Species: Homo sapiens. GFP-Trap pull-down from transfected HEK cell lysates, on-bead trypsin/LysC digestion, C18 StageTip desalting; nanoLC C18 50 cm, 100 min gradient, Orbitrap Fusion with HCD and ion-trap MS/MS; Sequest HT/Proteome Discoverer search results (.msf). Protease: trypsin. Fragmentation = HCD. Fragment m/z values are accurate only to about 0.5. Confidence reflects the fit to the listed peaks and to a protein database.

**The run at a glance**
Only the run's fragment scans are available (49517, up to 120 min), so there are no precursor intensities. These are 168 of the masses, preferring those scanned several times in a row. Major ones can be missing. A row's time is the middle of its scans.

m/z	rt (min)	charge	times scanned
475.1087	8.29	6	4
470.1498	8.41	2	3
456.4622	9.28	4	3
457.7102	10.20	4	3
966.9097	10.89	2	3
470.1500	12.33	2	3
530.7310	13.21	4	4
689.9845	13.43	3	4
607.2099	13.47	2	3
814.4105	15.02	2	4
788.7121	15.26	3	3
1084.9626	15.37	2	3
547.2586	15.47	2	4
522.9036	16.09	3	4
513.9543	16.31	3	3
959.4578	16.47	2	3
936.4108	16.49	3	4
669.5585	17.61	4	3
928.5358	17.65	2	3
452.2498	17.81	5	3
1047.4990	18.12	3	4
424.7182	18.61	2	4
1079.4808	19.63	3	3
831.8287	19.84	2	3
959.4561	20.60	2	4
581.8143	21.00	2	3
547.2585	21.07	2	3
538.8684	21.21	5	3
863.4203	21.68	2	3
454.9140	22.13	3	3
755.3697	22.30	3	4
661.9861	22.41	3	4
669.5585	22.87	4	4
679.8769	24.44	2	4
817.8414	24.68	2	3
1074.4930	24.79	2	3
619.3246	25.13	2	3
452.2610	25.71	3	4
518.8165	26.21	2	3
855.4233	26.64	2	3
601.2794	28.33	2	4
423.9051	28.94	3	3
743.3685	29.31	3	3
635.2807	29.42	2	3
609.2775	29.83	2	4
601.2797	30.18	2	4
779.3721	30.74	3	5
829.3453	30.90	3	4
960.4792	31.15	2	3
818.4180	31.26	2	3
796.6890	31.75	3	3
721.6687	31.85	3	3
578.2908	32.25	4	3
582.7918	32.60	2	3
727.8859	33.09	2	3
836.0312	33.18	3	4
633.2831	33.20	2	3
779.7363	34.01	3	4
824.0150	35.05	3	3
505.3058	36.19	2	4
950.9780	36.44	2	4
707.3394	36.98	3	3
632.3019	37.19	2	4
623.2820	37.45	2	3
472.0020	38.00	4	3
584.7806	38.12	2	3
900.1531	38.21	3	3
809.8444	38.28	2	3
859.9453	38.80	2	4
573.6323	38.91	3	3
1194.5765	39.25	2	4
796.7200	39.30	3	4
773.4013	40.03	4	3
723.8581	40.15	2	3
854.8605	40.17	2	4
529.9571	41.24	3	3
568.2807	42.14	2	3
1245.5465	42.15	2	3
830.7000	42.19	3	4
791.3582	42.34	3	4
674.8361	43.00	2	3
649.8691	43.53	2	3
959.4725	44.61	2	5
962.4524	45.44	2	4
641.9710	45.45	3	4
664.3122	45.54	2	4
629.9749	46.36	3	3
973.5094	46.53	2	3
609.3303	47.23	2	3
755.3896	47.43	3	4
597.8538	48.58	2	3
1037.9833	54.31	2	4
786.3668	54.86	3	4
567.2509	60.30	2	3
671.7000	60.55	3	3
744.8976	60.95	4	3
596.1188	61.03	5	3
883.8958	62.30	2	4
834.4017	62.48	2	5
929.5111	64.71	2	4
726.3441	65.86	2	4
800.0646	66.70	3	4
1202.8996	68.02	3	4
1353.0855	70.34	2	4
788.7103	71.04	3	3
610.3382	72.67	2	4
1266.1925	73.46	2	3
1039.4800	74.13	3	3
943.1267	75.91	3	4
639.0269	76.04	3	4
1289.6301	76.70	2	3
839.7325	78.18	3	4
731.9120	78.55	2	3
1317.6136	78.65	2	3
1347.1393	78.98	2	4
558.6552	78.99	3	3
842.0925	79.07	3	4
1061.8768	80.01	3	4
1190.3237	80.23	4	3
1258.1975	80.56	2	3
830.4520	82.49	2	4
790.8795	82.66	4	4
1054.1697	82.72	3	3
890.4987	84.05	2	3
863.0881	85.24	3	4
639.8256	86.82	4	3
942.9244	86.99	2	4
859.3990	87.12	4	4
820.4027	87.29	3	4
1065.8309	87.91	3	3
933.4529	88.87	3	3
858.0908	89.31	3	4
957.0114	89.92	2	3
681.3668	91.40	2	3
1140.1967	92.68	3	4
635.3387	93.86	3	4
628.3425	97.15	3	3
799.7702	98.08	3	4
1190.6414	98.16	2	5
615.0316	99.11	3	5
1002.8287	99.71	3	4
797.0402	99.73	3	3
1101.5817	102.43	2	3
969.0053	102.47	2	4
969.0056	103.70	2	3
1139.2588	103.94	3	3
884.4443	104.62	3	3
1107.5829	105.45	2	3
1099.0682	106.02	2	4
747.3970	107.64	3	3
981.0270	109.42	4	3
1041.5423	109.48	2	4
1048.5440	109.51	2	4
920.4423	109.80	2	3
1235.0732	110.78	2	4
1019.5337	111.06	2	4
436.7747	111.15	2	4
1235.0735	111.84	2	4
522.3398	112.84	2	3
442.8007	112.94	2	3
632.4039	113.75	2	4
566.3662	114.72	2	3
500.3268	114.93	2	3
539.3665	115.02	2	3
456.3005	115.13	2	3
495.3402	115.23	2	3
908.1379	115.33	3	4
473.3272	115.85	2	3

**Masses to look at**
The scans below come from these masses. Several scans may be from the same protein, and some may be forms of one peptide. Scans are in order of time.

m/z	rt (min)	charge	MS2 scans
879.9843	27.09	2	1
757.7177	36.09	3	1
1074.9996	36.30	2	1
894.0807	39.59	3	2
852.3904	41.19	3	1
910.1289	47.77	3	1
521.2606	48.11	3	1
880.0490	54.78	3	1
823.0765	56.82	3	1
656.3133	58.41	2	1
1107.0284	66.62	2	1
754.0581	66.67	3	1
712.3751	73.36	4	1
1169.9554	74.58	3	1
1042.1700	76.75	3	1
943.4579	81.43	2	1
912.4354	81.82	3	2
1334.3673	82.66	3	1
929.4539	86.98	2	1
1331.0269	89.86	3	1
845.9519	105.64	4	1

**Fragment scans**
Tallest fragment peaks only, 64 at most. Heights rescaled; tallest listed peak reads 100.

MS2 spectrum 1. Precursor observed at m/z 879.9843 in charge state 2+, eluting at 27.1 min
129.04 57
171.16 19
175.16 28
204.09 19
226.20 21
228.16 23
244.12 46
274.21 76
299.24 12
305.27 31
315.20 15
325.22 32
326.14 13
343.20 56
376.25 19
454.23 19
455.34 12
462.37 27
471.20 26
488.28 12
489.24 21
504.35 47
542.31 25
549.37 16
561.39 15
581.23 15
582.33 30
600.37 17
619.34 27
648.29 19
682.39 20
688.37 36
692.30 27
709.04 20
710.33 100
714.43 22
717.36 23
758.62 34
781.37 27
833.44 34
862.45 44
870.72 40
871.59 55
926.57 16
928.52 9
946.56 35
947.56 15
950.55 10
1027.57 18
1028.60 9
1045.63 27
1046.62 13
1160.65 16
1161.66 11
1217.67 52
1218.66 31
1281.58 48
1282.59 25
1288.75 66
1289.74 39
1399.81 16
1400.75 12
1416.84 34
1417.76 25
Matches:
  DKVQAGDVITIDKATGK 0.99
Source protein: RuvB-like 2 (RUVBL2, Q9Y230)
Matched peaks: y13 (1288.75); y1-H2O (129.04); b3 (343.20); y12 (1217.67); y5 (504.35); b2 (244.12); precursor-H2O²⁺ (870.72); y13+i (1289.74); y9 (946.56); y14 (1416.84); y8 (833.44); y15²⁺ (758.62); b3-H2O (325.22); y12+i (1218.66); y3 (305.27); b6-NH3 (582.33); y6 (619.34); y10 (1045.63); b4 (471.20); y14+i (1417.76); b5 (542.31); b7 or y7-H2O (714.43); b2-H2O (226.20); y14²⁺ (709.04); y4 (376.25); b4-NH3 (454.23); y2 (204.09); b10 (1027.57); y12-H2O²⁺ (600.37); b9 (926.57); y11 (1160.65); y14-NH3 (1399.81); a3 (315.20); b6-H2O (581.23); y9+i (947.56); y10+i (1046.62); y14-NH3+i (1400.75); y11+i (1161.66); y9-H2O (928.52)

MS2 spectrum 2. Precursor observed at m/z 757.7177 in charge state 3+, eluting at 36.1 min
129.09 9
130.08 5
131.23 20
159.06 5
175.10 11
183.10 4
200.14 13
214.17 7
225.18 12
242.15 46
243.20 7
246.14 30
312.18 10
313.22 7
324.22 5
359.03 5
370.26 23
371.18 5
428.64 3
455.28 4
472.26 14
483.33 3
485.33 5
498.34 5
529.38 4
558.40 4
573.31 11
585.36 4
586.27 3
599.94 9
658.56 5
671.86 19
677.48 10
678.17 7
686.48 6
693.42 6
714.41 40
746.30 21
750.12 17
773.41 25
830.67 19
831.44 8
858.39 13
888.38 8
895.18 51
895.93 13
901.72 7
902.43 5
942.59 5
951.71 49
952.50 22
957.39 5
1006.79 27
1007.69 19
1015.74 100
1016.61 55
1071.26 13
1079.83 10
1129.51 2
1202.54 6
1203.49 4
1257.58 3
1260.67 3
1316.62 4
Matches:
  IQQIEKDRGEWDSLTPEAR 0.99
Source protein: Ubiquitin conjugation factor E4 A (UBE4A, Q14139)
Matched peaks: y17²⁺ (1015.74); y15²⁺ (895.18); y16²⁺ (951.71); b2 (242.15); y2 (246.14); y7 (773.41); b3 (370.26); y14²⁺ (830.67); b12²⁺ (750.12); y4 (472.26); b2-NH3 (225.18); y1 (175.10); y5 (573.31); y17³⁺ (677.48); y18²⁺ (1079.83); y8 (888.38); a2 (214.17); y6 (686.48); b3+i (371.18); y16-H2O²⁺ (942.59); imm W (159.06); y11 (1260.67); b4 (483.33)

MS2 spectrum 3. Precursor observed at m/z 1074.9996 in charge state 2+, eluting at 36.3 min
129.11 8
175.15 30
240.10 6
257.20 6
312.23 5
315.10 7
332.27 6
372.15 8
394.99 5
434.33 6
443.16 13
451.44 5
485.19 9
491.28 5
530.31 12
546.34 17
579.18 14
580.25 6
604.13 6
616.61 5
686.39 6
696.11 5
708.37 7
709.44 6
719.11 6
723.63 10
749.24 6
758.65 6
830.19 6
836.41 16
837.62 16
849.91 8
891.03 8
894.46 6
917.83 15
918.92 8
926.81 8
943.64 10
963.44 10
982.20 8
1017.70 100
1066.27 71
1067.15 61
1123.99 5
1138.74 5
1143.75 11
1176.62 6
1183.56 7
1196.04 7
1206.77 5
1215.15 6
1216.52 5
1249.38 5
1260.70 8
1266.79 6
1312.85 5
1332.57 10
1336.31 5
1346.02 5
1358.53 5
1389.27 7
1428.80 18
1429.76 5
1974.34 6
Matches:
  DAQQSSSPAADNLREQFER 0.99
Source protein: Ubiquitin conjugation factor E4 A (UBE4A, Q14139)
Matched peaks: y18²⁺ (1017.70); precursor-H2O²⁺ (1066.27); y1 (175.15); y12-NH3 (1428.80); y16²⁺ (917.83); y4 (579.18); b4 (443.16); b5 (530.31); y12²⁺ (723.63); b10 (943.64); b16²⁺ (849.91); y17²⁺ (982.20); y10-NH3 (1260.70); b3 (315.10); y5 (708.37); b7-H2O (686.39); y4+i (580.25); y9²⁺ (604.13); y3-NH3 (434.33); y3 (451.44); y12-NH3+i (1429.76); y9 (1206.77)

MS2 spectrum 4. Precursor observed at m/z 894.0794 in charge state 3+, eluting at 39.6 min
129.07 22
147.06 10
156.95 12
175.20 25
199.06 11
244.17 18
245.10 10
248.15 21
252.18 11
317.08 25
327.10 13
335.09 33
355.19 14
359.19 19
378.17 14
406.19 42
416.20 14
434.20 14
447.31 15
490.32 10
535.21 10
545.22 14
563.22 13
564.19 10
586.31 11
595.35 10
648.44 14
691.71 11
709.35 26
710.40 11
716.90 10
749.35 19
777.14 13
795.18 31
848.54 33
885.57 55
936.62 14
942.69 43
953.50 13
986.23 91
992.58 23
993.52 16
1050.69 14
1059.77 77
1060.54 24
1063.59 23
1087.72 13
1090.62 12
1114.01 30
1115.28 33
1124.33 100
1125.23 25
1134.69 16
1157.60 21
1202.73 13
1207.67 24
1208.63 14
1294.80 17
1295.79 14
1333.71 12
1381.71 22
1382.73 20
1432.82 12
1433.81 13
Matches:
  SCSGVEFSTSGSSNTDTGKVTGTLETK 0.90
Source protein: Non-selective voltage-gated ion channel VDAC2 (VDAC2, P45880)
Matched peaks: y22²⁺ (1124.33); y20²⁺ (986.23); y21²⁺ (1059.77); y19²⁺ (942.69); b4 (335.09); y8 or y17²⁺ (848.54); b4-H2O (317.08); y1-H2O (129.07); y2 (248.15); y7 (749.35); y3-H2O (359.19); y11 (1134.69); b6-H2O (545.22); y6 (648.44); b5 (434.20); b5-H2O (416.20); y21-H2O²⁺ (1050.69); b6 (563.22); y13-NH3 (1333.71); y18³⁺ (595.35); y4 (490.32); a6 (535.21); y1 (147.06)

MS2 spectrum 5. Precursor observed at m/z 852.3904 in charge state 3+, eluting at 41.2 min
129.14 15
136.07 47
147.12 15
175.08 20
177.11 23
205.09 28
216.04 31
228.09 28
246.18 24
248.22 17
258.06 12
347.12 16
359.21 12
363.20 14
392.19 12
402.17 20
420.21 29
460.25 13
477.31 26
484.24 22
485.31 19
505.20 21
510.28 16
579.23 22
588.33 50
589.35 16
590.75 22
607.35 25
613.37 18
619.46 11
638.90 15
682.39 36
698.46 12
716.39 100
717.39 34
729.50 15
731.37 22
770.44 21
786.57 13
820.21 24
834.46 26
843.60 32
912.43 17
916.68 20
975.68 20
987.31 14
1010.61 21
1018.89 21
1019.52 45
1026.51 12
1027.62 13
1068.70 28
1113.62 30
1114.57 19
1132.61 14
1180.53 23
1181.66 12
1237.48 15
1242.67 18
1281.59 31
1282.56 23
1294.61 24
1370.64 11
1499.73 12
Matches:
  TCSQVSSYSLEQESNGEIEHVTK 0.90
Source protein: Condensin-2 complex subunit D3 (NCAPD3, P42695)
Matched peaks: b6-H2O (588.33); imm Y (136.07); y10 (1113.62); b4 (420.21); b2 (205.09); y19²⁺ (1068.70); a2 (177.11); y4 (484.24); y18²⁺ (1018.89); b4-H2O (402.17); y17²⁺ (975.68); y10+i (1114.57); y11 (1242.67); y5 (613.37); y2 (248.22); y8 (912.43); b6-H2O+i (589.35); y3 (347.12); y1-H2O (129.14); y1 (147.12); y20²⁺ (1132.61); b19-H2O²⁺ (1027.62); a4 (392.19); y13 (1499.73); y9 (1026.51); y12 (1370.64)

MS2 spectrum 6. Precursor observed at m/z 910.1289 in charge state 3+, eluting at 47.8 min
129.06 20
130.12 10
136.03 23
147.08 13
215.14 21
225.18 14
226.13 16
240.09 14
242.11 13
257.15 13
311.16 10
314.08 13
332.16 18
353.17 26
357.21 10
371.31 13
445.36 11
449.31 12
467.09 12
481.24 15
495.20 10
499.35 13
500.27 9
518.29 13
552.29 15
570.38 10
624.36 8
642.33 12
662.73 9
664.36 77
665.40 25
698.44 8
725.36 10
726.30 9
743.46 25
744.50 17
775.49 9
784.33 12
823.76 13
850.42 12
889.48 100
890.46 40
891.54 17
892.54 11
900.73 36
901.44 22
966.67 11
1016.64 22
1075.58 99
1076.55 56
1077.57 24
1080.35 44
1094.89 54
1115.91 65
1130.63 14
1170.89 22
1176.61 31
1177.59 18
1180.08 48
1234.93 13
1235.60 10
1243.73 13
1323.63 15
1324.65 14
Matches:
  ELQQAQTTRPESTQIQPQPGFCIK 0.90
Source protein: PIH1 domain-containing protein 1 (PIH1D1, Q9NWS0)
Matched peaks: y8 (889.48); y6 (664.36); y20²⁺ (1115.91); y21²⁺ (1180.08); y19²⁺ (1080.35); y8+i (890.46); b8 (900.73); b3-H2O (353.17); y6+i (665.40); a2 (215.14); y1-H2O (129.06); b5-H2O (552.29); b4-H2O (481.24); y10 (1130.63); b2-H2O (225.18); y2-H2O (242.11); y1 (147.08); y22²⁺ (1243.73); b3 (371.31); b4 (499.35); y8²⁺ (445.36); b5 (570.38); y7-NH3 (775.49); b6 (698.44)

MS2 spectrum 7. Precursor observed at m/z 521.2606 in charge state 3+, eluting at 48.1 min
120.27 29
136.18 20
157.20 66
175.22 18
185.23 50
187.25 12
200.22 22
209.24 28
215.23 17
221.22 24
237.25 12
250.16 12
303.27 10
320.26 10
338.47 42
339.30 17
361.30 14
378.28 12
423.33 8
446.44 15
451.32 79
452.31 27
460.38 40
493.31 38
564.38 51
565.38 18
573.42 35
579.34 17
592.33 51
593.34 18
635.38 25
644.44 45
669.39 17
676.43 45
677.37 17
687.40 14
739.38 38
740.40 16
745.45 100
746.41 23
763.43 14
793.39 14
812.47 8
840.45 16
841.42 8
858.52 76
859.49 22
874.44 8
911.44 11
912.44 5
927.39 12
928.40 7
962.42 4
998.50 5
Matches:
  HAELIASTFVDQCK 0.90
Source protein: Ataxin-10 (ATXN10, Q9UBB4)
Matched peaks: b4 (451.32); y5 (592.33); b5 (564.38); y4 (493.31); y6 (739.38); imm F (120.27); b2 (209.24); b4+i (452.31); b6 (635.38); y5+i (593.34); b5+i (565.38); y6+i (740.40); y7 (840.45); y2 (250.16); y8 (927.39); y3 (378.28); b3-H2O (320.26); a4 (423.33); y7+i (841.42); y8+i (928.40); y9 (998.50)

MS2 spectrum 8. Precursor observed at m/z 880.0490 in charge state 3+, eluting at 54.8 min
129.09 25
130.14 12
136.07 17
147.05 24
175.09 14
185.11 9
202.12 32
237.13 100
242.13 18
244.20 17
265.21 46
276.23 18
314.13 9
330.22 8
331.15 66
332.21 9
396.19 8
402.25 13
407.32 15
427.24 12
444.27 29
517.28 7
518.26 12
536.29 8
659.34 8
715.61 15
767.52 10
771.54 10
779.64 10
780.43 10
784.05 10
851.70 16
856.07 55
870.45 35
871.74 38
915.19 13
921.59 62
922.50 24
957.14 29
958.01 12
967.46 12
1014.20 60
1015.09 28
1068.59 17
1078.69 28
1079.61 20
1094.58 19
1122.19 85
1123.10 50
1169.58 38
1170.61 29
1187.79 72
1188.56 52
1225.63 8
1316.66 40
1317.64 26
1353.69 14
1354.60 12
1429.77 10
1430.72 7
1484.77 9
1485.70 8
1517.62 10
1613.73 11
Matches:
  TYMSENAMGSTMVEEQFAGGDRAR 0.90
Source protein: GPI-anchor transamidase component GPAA1 (GPAA1, O43292)
Matched peaks: a2 (237.13); y21²⁺ (1122.19); y22²⁺ (1187.79); y17²⁺ (921.59); y19²⁺ (1014.20); y16²⁺ (856.07); b2 (265.21); y3²⁺ (202.12); y18²⁺ (957.14); y20²⁺ (1078.69); b4²⁺ (242.13); imm Y (136.07); y1 (175.09); y3 (402.25); b9-H2O (967.46); y14²⁺ (784.05); b3 (396.19); y4 (517.28)

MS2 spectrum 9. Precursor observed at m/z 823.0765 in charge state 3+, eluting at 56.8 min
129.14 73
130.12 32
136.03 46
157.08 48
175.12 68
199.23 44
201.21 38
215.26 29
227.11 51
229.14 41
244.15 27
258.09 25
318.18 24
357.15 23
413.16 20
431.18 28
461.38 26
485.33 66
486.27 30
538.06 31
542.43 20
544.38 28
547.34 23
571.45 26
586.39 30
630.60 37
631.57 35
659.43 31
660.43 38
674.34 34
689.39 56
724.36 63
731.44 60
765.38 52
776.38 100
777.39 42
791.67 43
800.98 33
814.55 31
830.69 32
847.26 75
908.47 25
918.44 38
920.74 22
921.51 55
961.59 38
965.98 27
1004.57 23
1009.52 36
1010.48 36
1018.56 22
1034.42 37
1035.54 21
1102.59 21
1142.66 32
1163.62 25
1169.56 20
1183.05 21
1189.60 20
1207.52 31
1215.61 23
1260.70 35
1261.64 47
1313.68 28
Matches:
  LADTLNHEDPTPEIFDDIQRK 0.98
Source protein: Sorting nexin-13 (SNX13, Q9Y5W8)
Matched peaks: b15²⁺ (847.26); y1-H2O (129.14); y7 (921.51); b7 (765.38); a2 (157.08); y10²⁺ (630.60); y8 or y17²⁺ (1034.42); b9 (1009.52); y10 (1260.70); b11 (1207.52); y5 (659.43); y3 (431.18); y4 (544.38); y7²⁺ (461.38); y9 (1163.62); y15²⁺ (920.74); b11-H2O (1189.60); y3-H2O (413.16)

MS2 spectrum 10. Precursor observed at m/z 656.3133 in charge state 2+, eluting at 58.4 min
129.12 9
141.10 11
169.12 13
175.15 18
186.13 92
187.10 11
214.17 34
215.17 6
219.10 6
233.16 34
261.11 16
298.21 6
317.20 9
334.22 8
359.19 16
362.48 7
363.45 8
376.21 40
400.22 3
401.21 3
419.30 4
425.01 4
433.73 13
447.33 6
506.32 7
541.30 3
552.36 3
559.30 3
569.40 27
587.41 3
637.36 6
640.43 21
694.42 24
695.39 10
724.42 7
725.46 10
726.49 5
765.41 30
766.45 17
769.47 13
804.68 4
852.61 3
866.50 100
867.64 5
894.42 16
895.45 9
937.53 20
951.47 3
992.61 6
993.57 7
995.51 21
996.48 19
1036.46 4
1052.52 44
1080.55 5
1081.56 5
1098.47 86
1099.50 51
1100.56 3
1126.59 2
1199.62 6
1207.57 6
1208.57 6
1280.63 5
Matches:
  NVCTEAGMFAIR 0.90
Source protein: 26S proteasome regulatory subunit 10B (PSMC6, P62333)
Matched peaks: a2 (186.13); y10 (1098.47); y10+i (1099.50); b2 (214.17); y7 (765.41); y6 (694.42); y9 (995.51); y1 (175.15); y7+i (766.45); y8 (894.42); y3 (359.19); y6+i (695.39); b3 (317.20); y8+i (895.45); y4 (506.32); y5 (637.36); y10-NH3 (1081.56); y10-H2O (1080.55); b4-NH3 (401.21); b4-H2O (400.22)

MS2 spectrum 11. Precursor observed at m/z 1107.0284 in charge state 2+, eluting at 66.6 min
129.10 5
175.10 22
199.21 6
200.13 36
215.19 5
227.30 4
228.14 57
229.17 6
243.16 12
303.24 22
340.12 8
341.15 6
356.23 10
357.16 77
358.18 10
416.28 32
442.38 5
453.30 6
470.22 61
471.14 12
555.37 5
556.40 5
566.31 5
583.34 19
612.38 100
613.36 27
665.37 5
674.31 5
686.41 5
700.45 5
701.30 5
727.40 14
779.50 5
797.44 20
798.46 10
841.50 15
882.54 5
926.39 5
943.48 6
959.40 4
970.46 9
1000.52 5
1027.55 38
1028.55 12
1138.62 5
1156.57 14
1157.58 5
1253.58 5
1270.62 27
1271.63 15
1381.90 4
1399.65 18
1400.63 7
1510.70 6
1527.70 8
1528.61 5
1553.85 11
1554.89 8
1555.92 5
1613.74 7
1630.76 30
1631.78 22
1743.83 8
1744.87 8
Matches:
  NIELICQENEGENDPVLQR 0.90
Source protein: Microtubule-associated protein RP/EB family member 1 (MAPRE1, Q15691)
Matched peaks: y5 (612.38); b3 (357.16); b4 (470.22); b2 (228.14); y9 (1027.55); a2 (200.13); y3 (416.28); y14 (1630.76); y11 (1270.62); y5+i (613.36); y1 (175.10); y14+i (1631.78); y2 (303.24); b7-NH3 (797.44); b5 (583.34); y12 (1399.65); y11+i (1271.63); y7 (841.50); y6 (727.40); y10 (1156.57); b4+i (471.14); y9+i (1028.55); b3+i (358.18); b7-NH3+i (798.46); y8 (970.46); y15+i (1744.87); y13 (1527.70); y15 (1743.83); b3-NH3 (340.12); y12+i (1400.63); y14-NH3 (1613.74); y13-NH3 (1510.70); b8 (943.48); b4-NH3 (453.30); a4 (442.38); y13+i (1528.61); y11-NH3 (1253.58); y10-H2O (1138.62); a5 (555.37); b5-NH3 (566.31); b6 (686.41); b8-NH3 (926.39); y12²⁺ (700.45); y10+i (1157.58)

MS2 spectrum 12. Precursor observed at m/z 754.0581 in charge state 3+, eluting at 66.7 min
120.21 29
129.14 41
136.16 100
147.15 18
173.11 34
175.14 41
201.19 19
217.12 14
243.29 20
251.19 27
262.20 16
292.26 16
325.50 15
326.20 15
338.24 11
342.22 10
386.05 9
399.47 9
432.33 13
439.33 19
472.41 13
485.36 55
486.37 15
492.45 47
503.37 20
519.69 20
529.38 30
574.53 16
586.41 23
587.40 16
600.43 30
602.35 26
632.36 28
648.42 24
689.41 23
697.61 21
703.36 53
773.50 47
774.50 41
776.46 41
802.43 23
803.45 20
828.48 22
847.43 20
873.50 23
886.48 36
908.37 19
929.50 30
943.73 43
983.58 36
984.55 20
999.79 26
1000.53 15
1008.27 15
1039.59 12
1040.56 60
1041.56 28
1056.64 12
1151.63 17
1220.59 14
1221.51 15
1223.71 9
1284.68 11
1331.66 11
Matches:
  GSKSPDLLMYQGPPDTAEIIK 0.85
Matched peaks: imm Y (136.16); y10 (1040.56); y9²⁺ (492.45); y1-H2O (129.14); y8 (886.48); y9 (983.58); b9 (929.50); y10+i (1041.56); y9+i (984.55); b5-H2O (439.33); y1 (147.15); y11-NH3 (1151.63); b11 (1220.59); y12 (1331.66); b4-H2O (342.22)

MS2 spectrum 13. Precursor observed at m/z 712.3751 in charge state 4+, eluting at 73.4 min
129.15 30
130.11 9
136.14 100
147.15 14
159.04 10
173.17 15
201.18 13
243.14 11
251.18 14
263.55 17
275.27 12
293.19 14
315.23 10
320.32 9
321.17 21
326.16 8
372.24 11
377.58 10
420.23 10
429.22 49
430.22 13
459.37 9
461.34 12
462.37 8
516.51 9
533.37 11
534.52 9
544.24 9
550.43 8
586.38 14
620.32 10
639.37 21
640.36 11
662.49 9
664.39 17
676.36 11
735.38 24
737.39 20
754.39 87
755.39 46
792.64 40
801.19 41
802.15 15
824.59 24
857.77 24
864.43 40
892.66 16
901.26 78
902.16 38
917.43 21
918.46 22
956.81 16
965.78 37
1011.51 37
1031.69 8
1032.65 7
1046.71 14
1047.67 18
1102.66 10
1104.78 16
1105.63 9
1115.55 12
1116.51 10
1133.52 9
Matches:
  HSFGPLDYESLQQELALKETVWKK 0.99
Source protein: Isoform 3 of Glutaminase kidney isoform, mitochondrial (GLS, O94925-3)
Matched peaks: imm Y (136.14); b7 (754.39); y15²⁺ (901.26); b4 (429.22); b7+i (755.39); y13²⁺ (801.19); y16²⁺ (965.78); y1-H2O (129.15); y14²⁺ (857.77); y7 (918.46); b6 (639.37); b8 (917.43); y18²⁺ (1104.78); y1 (147.15); b4+i (430.22); y2 (275.27); b10-H2O (1115.55); y3 (461.34); b6+i (640.36); b3 (372.24); b10-H2O+i (1116.51); imm W (159.04); y9 (1102.66); y8²⁺ (516.51); b10 (1133.52); b8²⁺ (459.37); b6²⁺ (320.32); y8 (1031.69)

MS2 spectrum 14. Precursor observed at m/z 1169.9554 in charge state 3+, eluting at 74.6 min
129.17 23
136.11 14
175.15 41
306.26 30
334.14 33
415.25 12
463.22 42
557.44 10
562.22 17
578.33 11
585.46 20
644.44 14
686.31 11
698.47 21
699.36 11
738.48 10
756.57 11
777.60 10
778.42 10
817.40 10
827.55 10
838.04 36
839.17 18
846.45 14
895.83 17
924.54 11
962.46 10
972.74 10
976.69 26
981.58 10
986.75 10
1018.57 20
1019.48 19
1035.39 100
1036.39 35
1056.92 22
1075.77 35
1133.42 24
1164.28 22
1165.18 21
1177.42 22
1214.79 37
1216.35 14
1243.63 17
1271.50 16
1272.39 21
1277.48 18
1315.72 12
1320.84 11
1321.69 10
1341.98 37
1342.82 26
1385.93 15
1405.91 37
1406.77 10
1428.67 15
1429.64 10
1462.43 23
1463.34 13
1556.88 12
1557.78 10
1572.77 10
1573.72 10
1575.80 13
Matches:
  LKDEVLKETVSQRPGATVPTDFATFPSSAFLR 0.90
Source protein: Dynactin subunit 1 (DCTN1, Q14203)
Matched peaks: y8²⁺ (463.22); y1 (175.15); y25²⁺ (1341.98); y26²⁺ (1405.91); a11 (1214.79); b20²⁺ (1075.77); b18²⁺ (976.69); b21²⁺ (1133.42); y27²⁺ (1462.43); precursor-H2O³⁺ (1164.28); y22²⁺ (1177.42); b6 (698.47); b5 (585.46); y24²⁺ (1277.48); y11 (1243.63); y14 (1556.88); b6+i (699.36); b10²⁺ (578.33); y8 (924.54); b12²⁺ (686.31); y14+i (1557.78); a5 (557.44); y7 (777.60); b27³⁺ (972.74)

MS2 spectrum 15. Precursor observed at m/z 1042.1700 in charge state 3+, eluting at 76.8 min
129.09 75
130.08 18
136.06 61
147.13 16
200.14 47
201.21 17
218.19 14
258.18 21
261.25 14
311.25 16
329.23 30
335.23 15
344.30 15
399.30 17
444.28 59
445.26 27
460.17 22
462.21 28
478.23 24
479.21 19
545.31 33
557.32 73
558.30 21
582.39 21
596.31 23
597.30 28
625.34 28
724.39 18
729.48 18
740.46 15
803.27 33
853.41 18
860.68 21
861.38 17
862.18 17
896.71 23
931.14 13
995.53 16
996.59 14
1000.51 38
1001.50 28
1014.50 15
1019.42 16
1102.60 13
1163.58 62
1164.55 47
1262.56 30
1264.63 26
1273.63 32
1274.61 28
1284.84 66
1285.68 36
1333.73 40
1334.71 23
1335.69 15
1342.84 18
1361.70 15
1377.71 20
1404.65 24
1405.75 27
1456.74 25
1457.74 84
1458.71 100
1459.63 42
Matches:
  AKELDPTNMTYITNQAAVYFEKGDYNK 0.99
Source protein: Stress-induced-phosphoprotein 1 (STIP1, P31948)
Matched peaks: y1-H2O (129.09); b5 (557.32); y22²⁺ (1284.84); y9 (1163.58); imm Y (136.06); y9+i (1164.55); b2 (200.14); y11 (1333.73); y8 or b9 (1000.51); b3 (329.23); y10 (1262.56); b11 (1264.63); y12 (1404.65); y5 (596.31); y11+i (1334.71); b16²⁺ (896.71); y9²⁺ (582.39); b5+i (558.30); b12 (1377.71); y6 (724.39); y7 (853.41); b15²⁺ (861.38); y1 (147.13); b3-H2O (311.25); y2 (261.25); y16²⁺ (931.14)

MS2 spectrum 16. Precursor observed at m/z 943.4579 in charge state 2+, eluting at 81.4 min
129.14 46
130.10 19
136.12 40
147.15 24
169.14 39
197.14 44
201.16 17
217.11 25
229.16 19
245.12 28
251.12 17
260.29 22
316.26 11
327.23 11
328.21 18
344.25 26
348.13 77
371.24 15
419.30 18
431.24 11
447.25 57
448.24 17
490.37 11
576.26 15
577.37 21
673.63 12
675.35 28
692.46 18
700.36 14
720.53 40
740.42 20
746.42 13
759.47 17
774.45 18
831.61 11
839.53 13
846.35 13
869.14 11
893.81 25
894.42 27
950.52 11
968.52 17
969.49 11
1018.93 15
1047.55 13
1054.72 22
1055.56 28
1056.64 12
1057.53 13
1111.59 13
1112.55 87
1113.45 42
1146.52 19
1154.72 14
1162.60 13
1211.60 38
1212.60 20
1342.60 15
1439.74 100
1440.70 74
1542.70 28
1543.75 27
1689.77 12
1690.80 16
Matches:
  VPFCPMVGSEVYSTEIK 0.90
Source protein: RuvB-like 1 (RUVBL1, Q9Y265)
Matched peaks: y13 (1439.74); y10 (1112.55); y13+i (1440.70); b4 (447.25); y1-H2O (129.14); b2 (197.14); y10+i (1113.45); imm Y (136.12); y13²⁺ (720.53); a2 (169.14); y11 (1211.60); y9 (1055.56); b6 (675.35); y14 (1542.70); y14+i (1543.75); y16²⁺ (894.42); b3 (344.25); y1 (147.15); y2 (260.29); y5 (577.37); y6 (740.42); y11+i (1212.60); b11 (1146.52); b7 (774.45); a4 (419.30); y8 (968.52); b4+i (448.24); y3-H2O (371.24); y12 (1342.60); y7 (839.53); a7 (746.42); b10 (1047.55); y15 (1689.77); y9+i (1056.64); y8-H2O (950.52); y4 (490.37); b3-NH3 (327.23); a3 (316.26); y8+i (969.49)

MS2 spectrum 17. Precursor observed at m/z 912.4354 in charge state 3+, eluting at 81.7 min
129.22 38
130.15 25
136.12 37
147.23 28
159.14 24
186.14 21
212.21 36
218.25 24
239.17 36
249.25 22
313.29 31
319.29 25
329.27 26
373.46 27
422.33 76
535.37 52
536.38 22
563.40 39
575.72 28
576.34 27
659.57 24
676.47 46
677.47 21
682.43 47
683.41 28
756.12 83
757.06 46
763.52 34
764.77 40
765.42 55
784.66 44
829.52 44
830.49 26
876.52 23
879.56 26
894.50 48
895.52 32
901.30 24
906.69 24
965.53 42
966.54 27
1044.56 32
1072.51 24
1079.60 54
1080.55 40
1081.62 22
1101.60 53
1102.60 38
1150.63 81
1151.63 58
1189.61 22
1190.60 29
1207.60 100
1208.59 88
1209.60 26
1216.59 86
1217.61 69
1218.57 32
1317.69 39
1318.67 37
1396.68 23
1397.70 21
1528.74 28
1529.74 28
Matches:
  HTGPGILSMANAGPNTN[+0.9840]GSQFFICTAK 0.85
Source protein: Peptidyl-prolyl cis-trans isomerase A (PPIA, P62937)
Matched peaks: b13 (1207.60); b13+i (1208.59); y11 (1216.59); b12 (1150.63); y4 (422.33); y11+i (1217.61); b12+i (1151.63); b11 (1079.60); y10 (1101.60); y5 (535.37); b9 (894.50); y6 (682.43); b7 (676.47); y7 (829.52); b10 (965.53); y14²⁺ (764.77); b11+i (1080.55); y12 (1317.69); b6 (563.40); y10+i (1102.60); y1-H2O (129.22); y12+i (1318.67); b2 (239.17); b8 (763.52); b9+i (895.52); y9 (1044.56); b13-NH3 (1190.60); y1 (147.23); b12²⁺ (575.72); y14 (1528.74); y14+i (1529.74); b10+i (966.54); b8-H2O²⁺ (373.46); y7+i (830.49); y3 (319.29); precursor-H2O³⁺ (906.69); y2 (218.25); y12²⁺ (659.57); b9-H2O (876.52); y5+i (536.38); b13-H2O (1189.61); b7+i (677.47)

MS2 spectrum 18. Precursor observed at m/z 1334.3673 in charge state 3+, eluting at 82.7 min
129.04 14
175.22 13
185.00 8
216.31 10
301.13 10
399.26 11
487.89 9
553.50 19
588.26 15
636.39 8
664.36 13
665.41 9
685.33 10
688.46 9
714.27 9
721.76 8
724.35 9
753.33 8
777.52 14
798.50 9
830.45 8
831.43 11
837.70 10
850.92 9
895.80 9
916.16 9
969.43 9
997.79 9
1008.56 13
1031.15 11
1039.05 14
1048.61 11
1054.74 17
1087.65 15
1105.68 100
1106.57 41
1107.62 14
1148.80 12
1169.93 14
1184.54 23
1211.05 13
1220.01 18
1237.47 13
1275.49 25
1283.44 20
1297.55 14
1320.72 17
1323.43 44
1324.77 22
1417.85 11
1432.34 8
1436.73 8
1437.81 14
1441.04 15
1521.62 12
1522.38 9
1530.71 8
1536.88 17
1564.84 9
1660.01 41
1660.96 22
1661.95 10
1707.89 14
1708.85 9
Matches:
  HYLHIIENKPLYPVIYDSNGVVLSMPPIINGDHSR 0.99
Source protein: Phenylalanine--tRNA ligase beta subunit (FARSB, Q9NSD9)
Matched peaks: y10 (1105.68); y12 (1323.43); y10+i (1106.57); b20²⁺ (1184.54); b22²⁺ (1283.44); b27-H2O²⁺ (1536.88); y10-H2O (1087.65); b6 (777.52); b5 (664.36); y1 (175.22); y9 (1008.56); b9 (1148.80); y3 (399.26); b27³⁺ (1031.15); y6 (685.33); b2 (301.13); y7 (798.50); b16²⁺ (997.79); b15²⁺ (916.16); a5 (636.39); y13 (1436.73)

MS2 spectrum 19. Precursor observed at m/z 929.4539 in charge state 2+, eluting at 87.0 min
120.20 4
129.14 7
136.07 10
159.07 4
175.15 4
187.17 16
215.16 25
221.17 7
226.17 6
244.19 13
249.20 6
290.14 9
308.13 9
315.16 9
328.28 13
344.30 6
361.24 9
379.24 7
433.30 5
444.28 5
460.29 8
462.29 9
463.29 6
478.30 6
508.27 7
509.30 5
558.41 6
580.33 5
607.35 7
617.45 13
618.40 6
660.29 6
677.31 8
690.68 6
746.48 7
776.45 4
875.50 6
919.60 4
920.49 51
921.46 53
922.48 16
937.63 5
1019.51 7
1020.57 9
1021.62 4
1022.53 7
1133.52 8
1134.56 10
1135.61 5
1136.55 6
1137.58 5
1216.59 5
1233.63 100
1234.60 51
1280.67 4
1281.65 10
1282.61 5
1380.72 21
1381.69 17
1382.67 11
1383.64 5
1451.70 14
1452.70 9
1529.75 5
Matches:
  YGSVAFPNFEQGVACLR 0.90
Source protein: Alkyldihydroxyacetonephosphate synthase, peroxisomal (AGPS, O00116)
Matched peaks: y11 (1233.63); y11+i (1234.60); precursor-H2O²⁺ (920.49); y12 (1380.72); y12+i (1381.69); y13 (1451.70); y11²⁺ (617.45); b3 (308.13); y13+i (1452.70); y4 (462.29); b3-H2O (290.14); b5-H2O (460.29); y7 (746.48); y9 (1022.53); b6-H2O (607.35); a4 (379.24); b2 (221.17); y8 (875.50); y6 (618.40); y10 (1136.55); b5 (478.30); y4-H2O (444.28); y11-NH3 (1216.59); y10+i (1137.58); y1 (175.15); b12-NH3 (1280.67); imm F (120.20)

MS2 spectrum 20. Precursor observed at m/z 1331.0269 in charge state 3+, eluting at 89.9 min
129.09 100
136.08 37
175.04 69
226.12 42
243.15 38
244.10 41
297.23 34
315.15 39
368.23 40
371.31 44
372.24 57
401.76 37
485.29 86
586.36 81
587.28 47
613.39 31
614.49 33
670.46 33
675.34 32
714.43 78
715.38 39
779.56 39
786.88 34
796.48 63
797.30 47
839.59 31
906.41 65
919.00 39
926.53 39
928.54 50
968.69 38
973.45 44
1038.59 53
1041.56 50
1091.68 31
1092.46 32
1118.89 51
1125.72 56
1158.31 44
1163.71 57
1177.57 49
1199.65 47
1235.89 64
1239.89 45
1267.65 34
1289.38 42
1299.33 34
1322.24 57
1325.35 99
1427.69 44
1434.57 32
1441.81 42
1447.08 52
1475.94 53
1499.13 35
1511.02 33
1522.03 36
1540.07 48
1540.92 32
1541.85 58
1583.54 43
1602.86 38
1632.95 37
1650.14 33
Matches:
  KEIIQDVTLHDLDVANARPQGGQDILSMMGQLMKPK selected as M+1 0.35
  KEIIQ(+0.98)DVTLHDLDVANARPQGGQDILSMMGQLMKPK 0.20
Source protein: RuvB-like 1 (RUVBL1, Q9Y265), if the peptide is right
Matched peaks, assuming the first: y1-H2O (129.09); y4-H2O (485.29); y23²⁺ (1235.89); y3 (372.24); b31³⁺ (1125.72); y27²⁺ (1475.94); b10 (1177.57); b3 (371.31); y2-H2O (226.12); y2 (244.10)

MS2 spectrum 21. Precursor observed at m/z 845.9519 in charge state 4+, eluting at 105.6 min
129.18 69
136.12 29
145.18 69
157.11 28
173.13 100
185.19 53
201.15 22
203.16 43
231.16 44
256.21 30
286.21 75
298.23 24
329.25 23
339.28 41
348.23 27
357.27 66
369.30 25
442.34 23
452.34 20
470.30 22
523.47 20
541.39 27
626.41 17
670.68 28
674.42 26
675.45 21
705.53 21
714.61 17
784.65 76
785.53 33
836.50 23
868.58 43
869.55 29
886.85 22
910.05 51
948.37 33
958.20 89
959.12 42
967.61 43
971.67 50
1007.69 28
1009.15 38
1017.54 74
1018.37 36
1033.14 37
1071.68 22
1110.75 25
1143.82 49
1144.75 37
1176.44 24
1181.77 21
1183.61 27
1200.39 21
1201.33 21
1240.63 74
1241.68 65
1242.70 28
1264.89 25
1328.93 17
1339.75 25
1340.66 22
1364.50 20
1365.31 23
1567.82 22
Matches:
  TALALAIAQELGSKVPFCPMVGSEVYSTEIKK 0.90
Source protein: RuvB-like 1 (RUVBL1, Q9Y265)
Matched peaks: b2 (173.13); y17²⁺ (958.20); y14²⁺ (784.65); b3 (286.21); y11 (1240.63); y1-H2O (129.18); a2 (145.18); b4 (357.27); y11+i (1241.68); y21²⁺ (1143.82); y8 (967.61); y7 (868.58); b4-H2O (339.28); y28³⁺ (1009.15); imm Y (136.12); y7+i (869.55); y18²⁺ (1007.69); y12²⁺ (670.68); y10 (1183.61); b6 (541.39); y23²⁺ (1264.89); y12 (1339.75); a5 (442.34); a4 (329.25); b5 (470.30); y14 (1567.82); y12+i (1340.66); y22²⁺ (1200.39); y6 (705.53); y25²⁺ (1364.50); b5-H2O (452.34); a7 (626.41); y24²⁺ (1328.93)

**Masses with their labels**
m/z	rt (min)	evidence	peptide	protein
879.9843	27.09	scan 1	DKVQAGDVITIDKATGK	RUVBL2
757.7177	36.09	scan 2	IQQIEKDRGEWDSLTPEAR	UBE4A
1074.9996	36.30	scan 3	DAQQSSSPAADNLREQFER	UBE4A
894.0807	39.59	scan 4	SCSGVEFSTSGSSNTDTGKVTGTLETK	VDAC2
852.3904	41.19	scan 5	TCSQVSSYSLEQESNGEIEHVTK	NCAPD3
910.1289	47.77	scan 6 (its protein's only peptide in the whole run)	ELQQAQTTRPESTQIQPQPGFCIK	PIH1D1 (rests on one peptide)
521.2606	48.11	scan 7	HAELIASTFVDQCK	ATXN10
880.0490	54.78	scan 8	TYMSENAMGSTMVEEQFAGGDRAR	GPAA1
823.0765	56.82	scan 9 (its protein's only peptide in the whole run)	LADTLNHEDPTPEIFDDIQRK	SNX13 (rests on one peptide)
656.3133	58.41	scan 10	NVCTEAGMFAIR	PSMC6
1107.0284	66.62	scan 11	NIELICQENEGENDPVLQR	MAPRE1
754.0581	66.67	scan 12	GSKSPDLLMYQGPPDTAEIIK	-
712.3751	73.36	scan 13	HSFGPLDYESLQQELALKETVWKK	GLS
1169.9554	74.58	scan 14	LKDEVLKETVSQRPGATVPTDFATFPSSAFLR	DCTN1
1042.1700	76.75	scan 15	AKELDPTNMTYITNQAAVYFEKGDYNK	STIP1
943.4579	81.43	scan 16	VPFCPMVGSEVYSTEIK	RUVBL1
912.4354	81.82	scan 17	HTGPGILSMANAGPNTN[+0.9840]GSQFFICTAK	PPIA
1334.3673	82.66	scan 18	HYLHIIENKPLYPVIYDSNGVVLSMPPIINGDHSR	FARSB
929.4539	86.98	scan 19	YGSVAFPNFEQGVACLR	AGPS
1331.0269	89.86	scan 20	KEIIQDVTLHDLDVANARPQGGQDILSMMGQLMKPK selected as M+1 (only a guess)	RUVBL1, if the peptide is right
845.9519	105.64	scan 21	TALALAIAQELGSKVPFCPMVGSEVYSTEIKK	RUVBL1

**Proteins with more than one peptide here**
- Scans 2 and 3: 2 peptides of Ubiquitin conjugation factor E4 A (UBE4A, Q14139). These scans cover residues 545-563 and 811-829 of its 1066 residues.
- Scans 16 and 21: 2 peptides of RuvB-like 1 (RUVBL1, Q9Y265). These scans cover residues 77-108 of its 456 residues. Scan 20 may belong here too.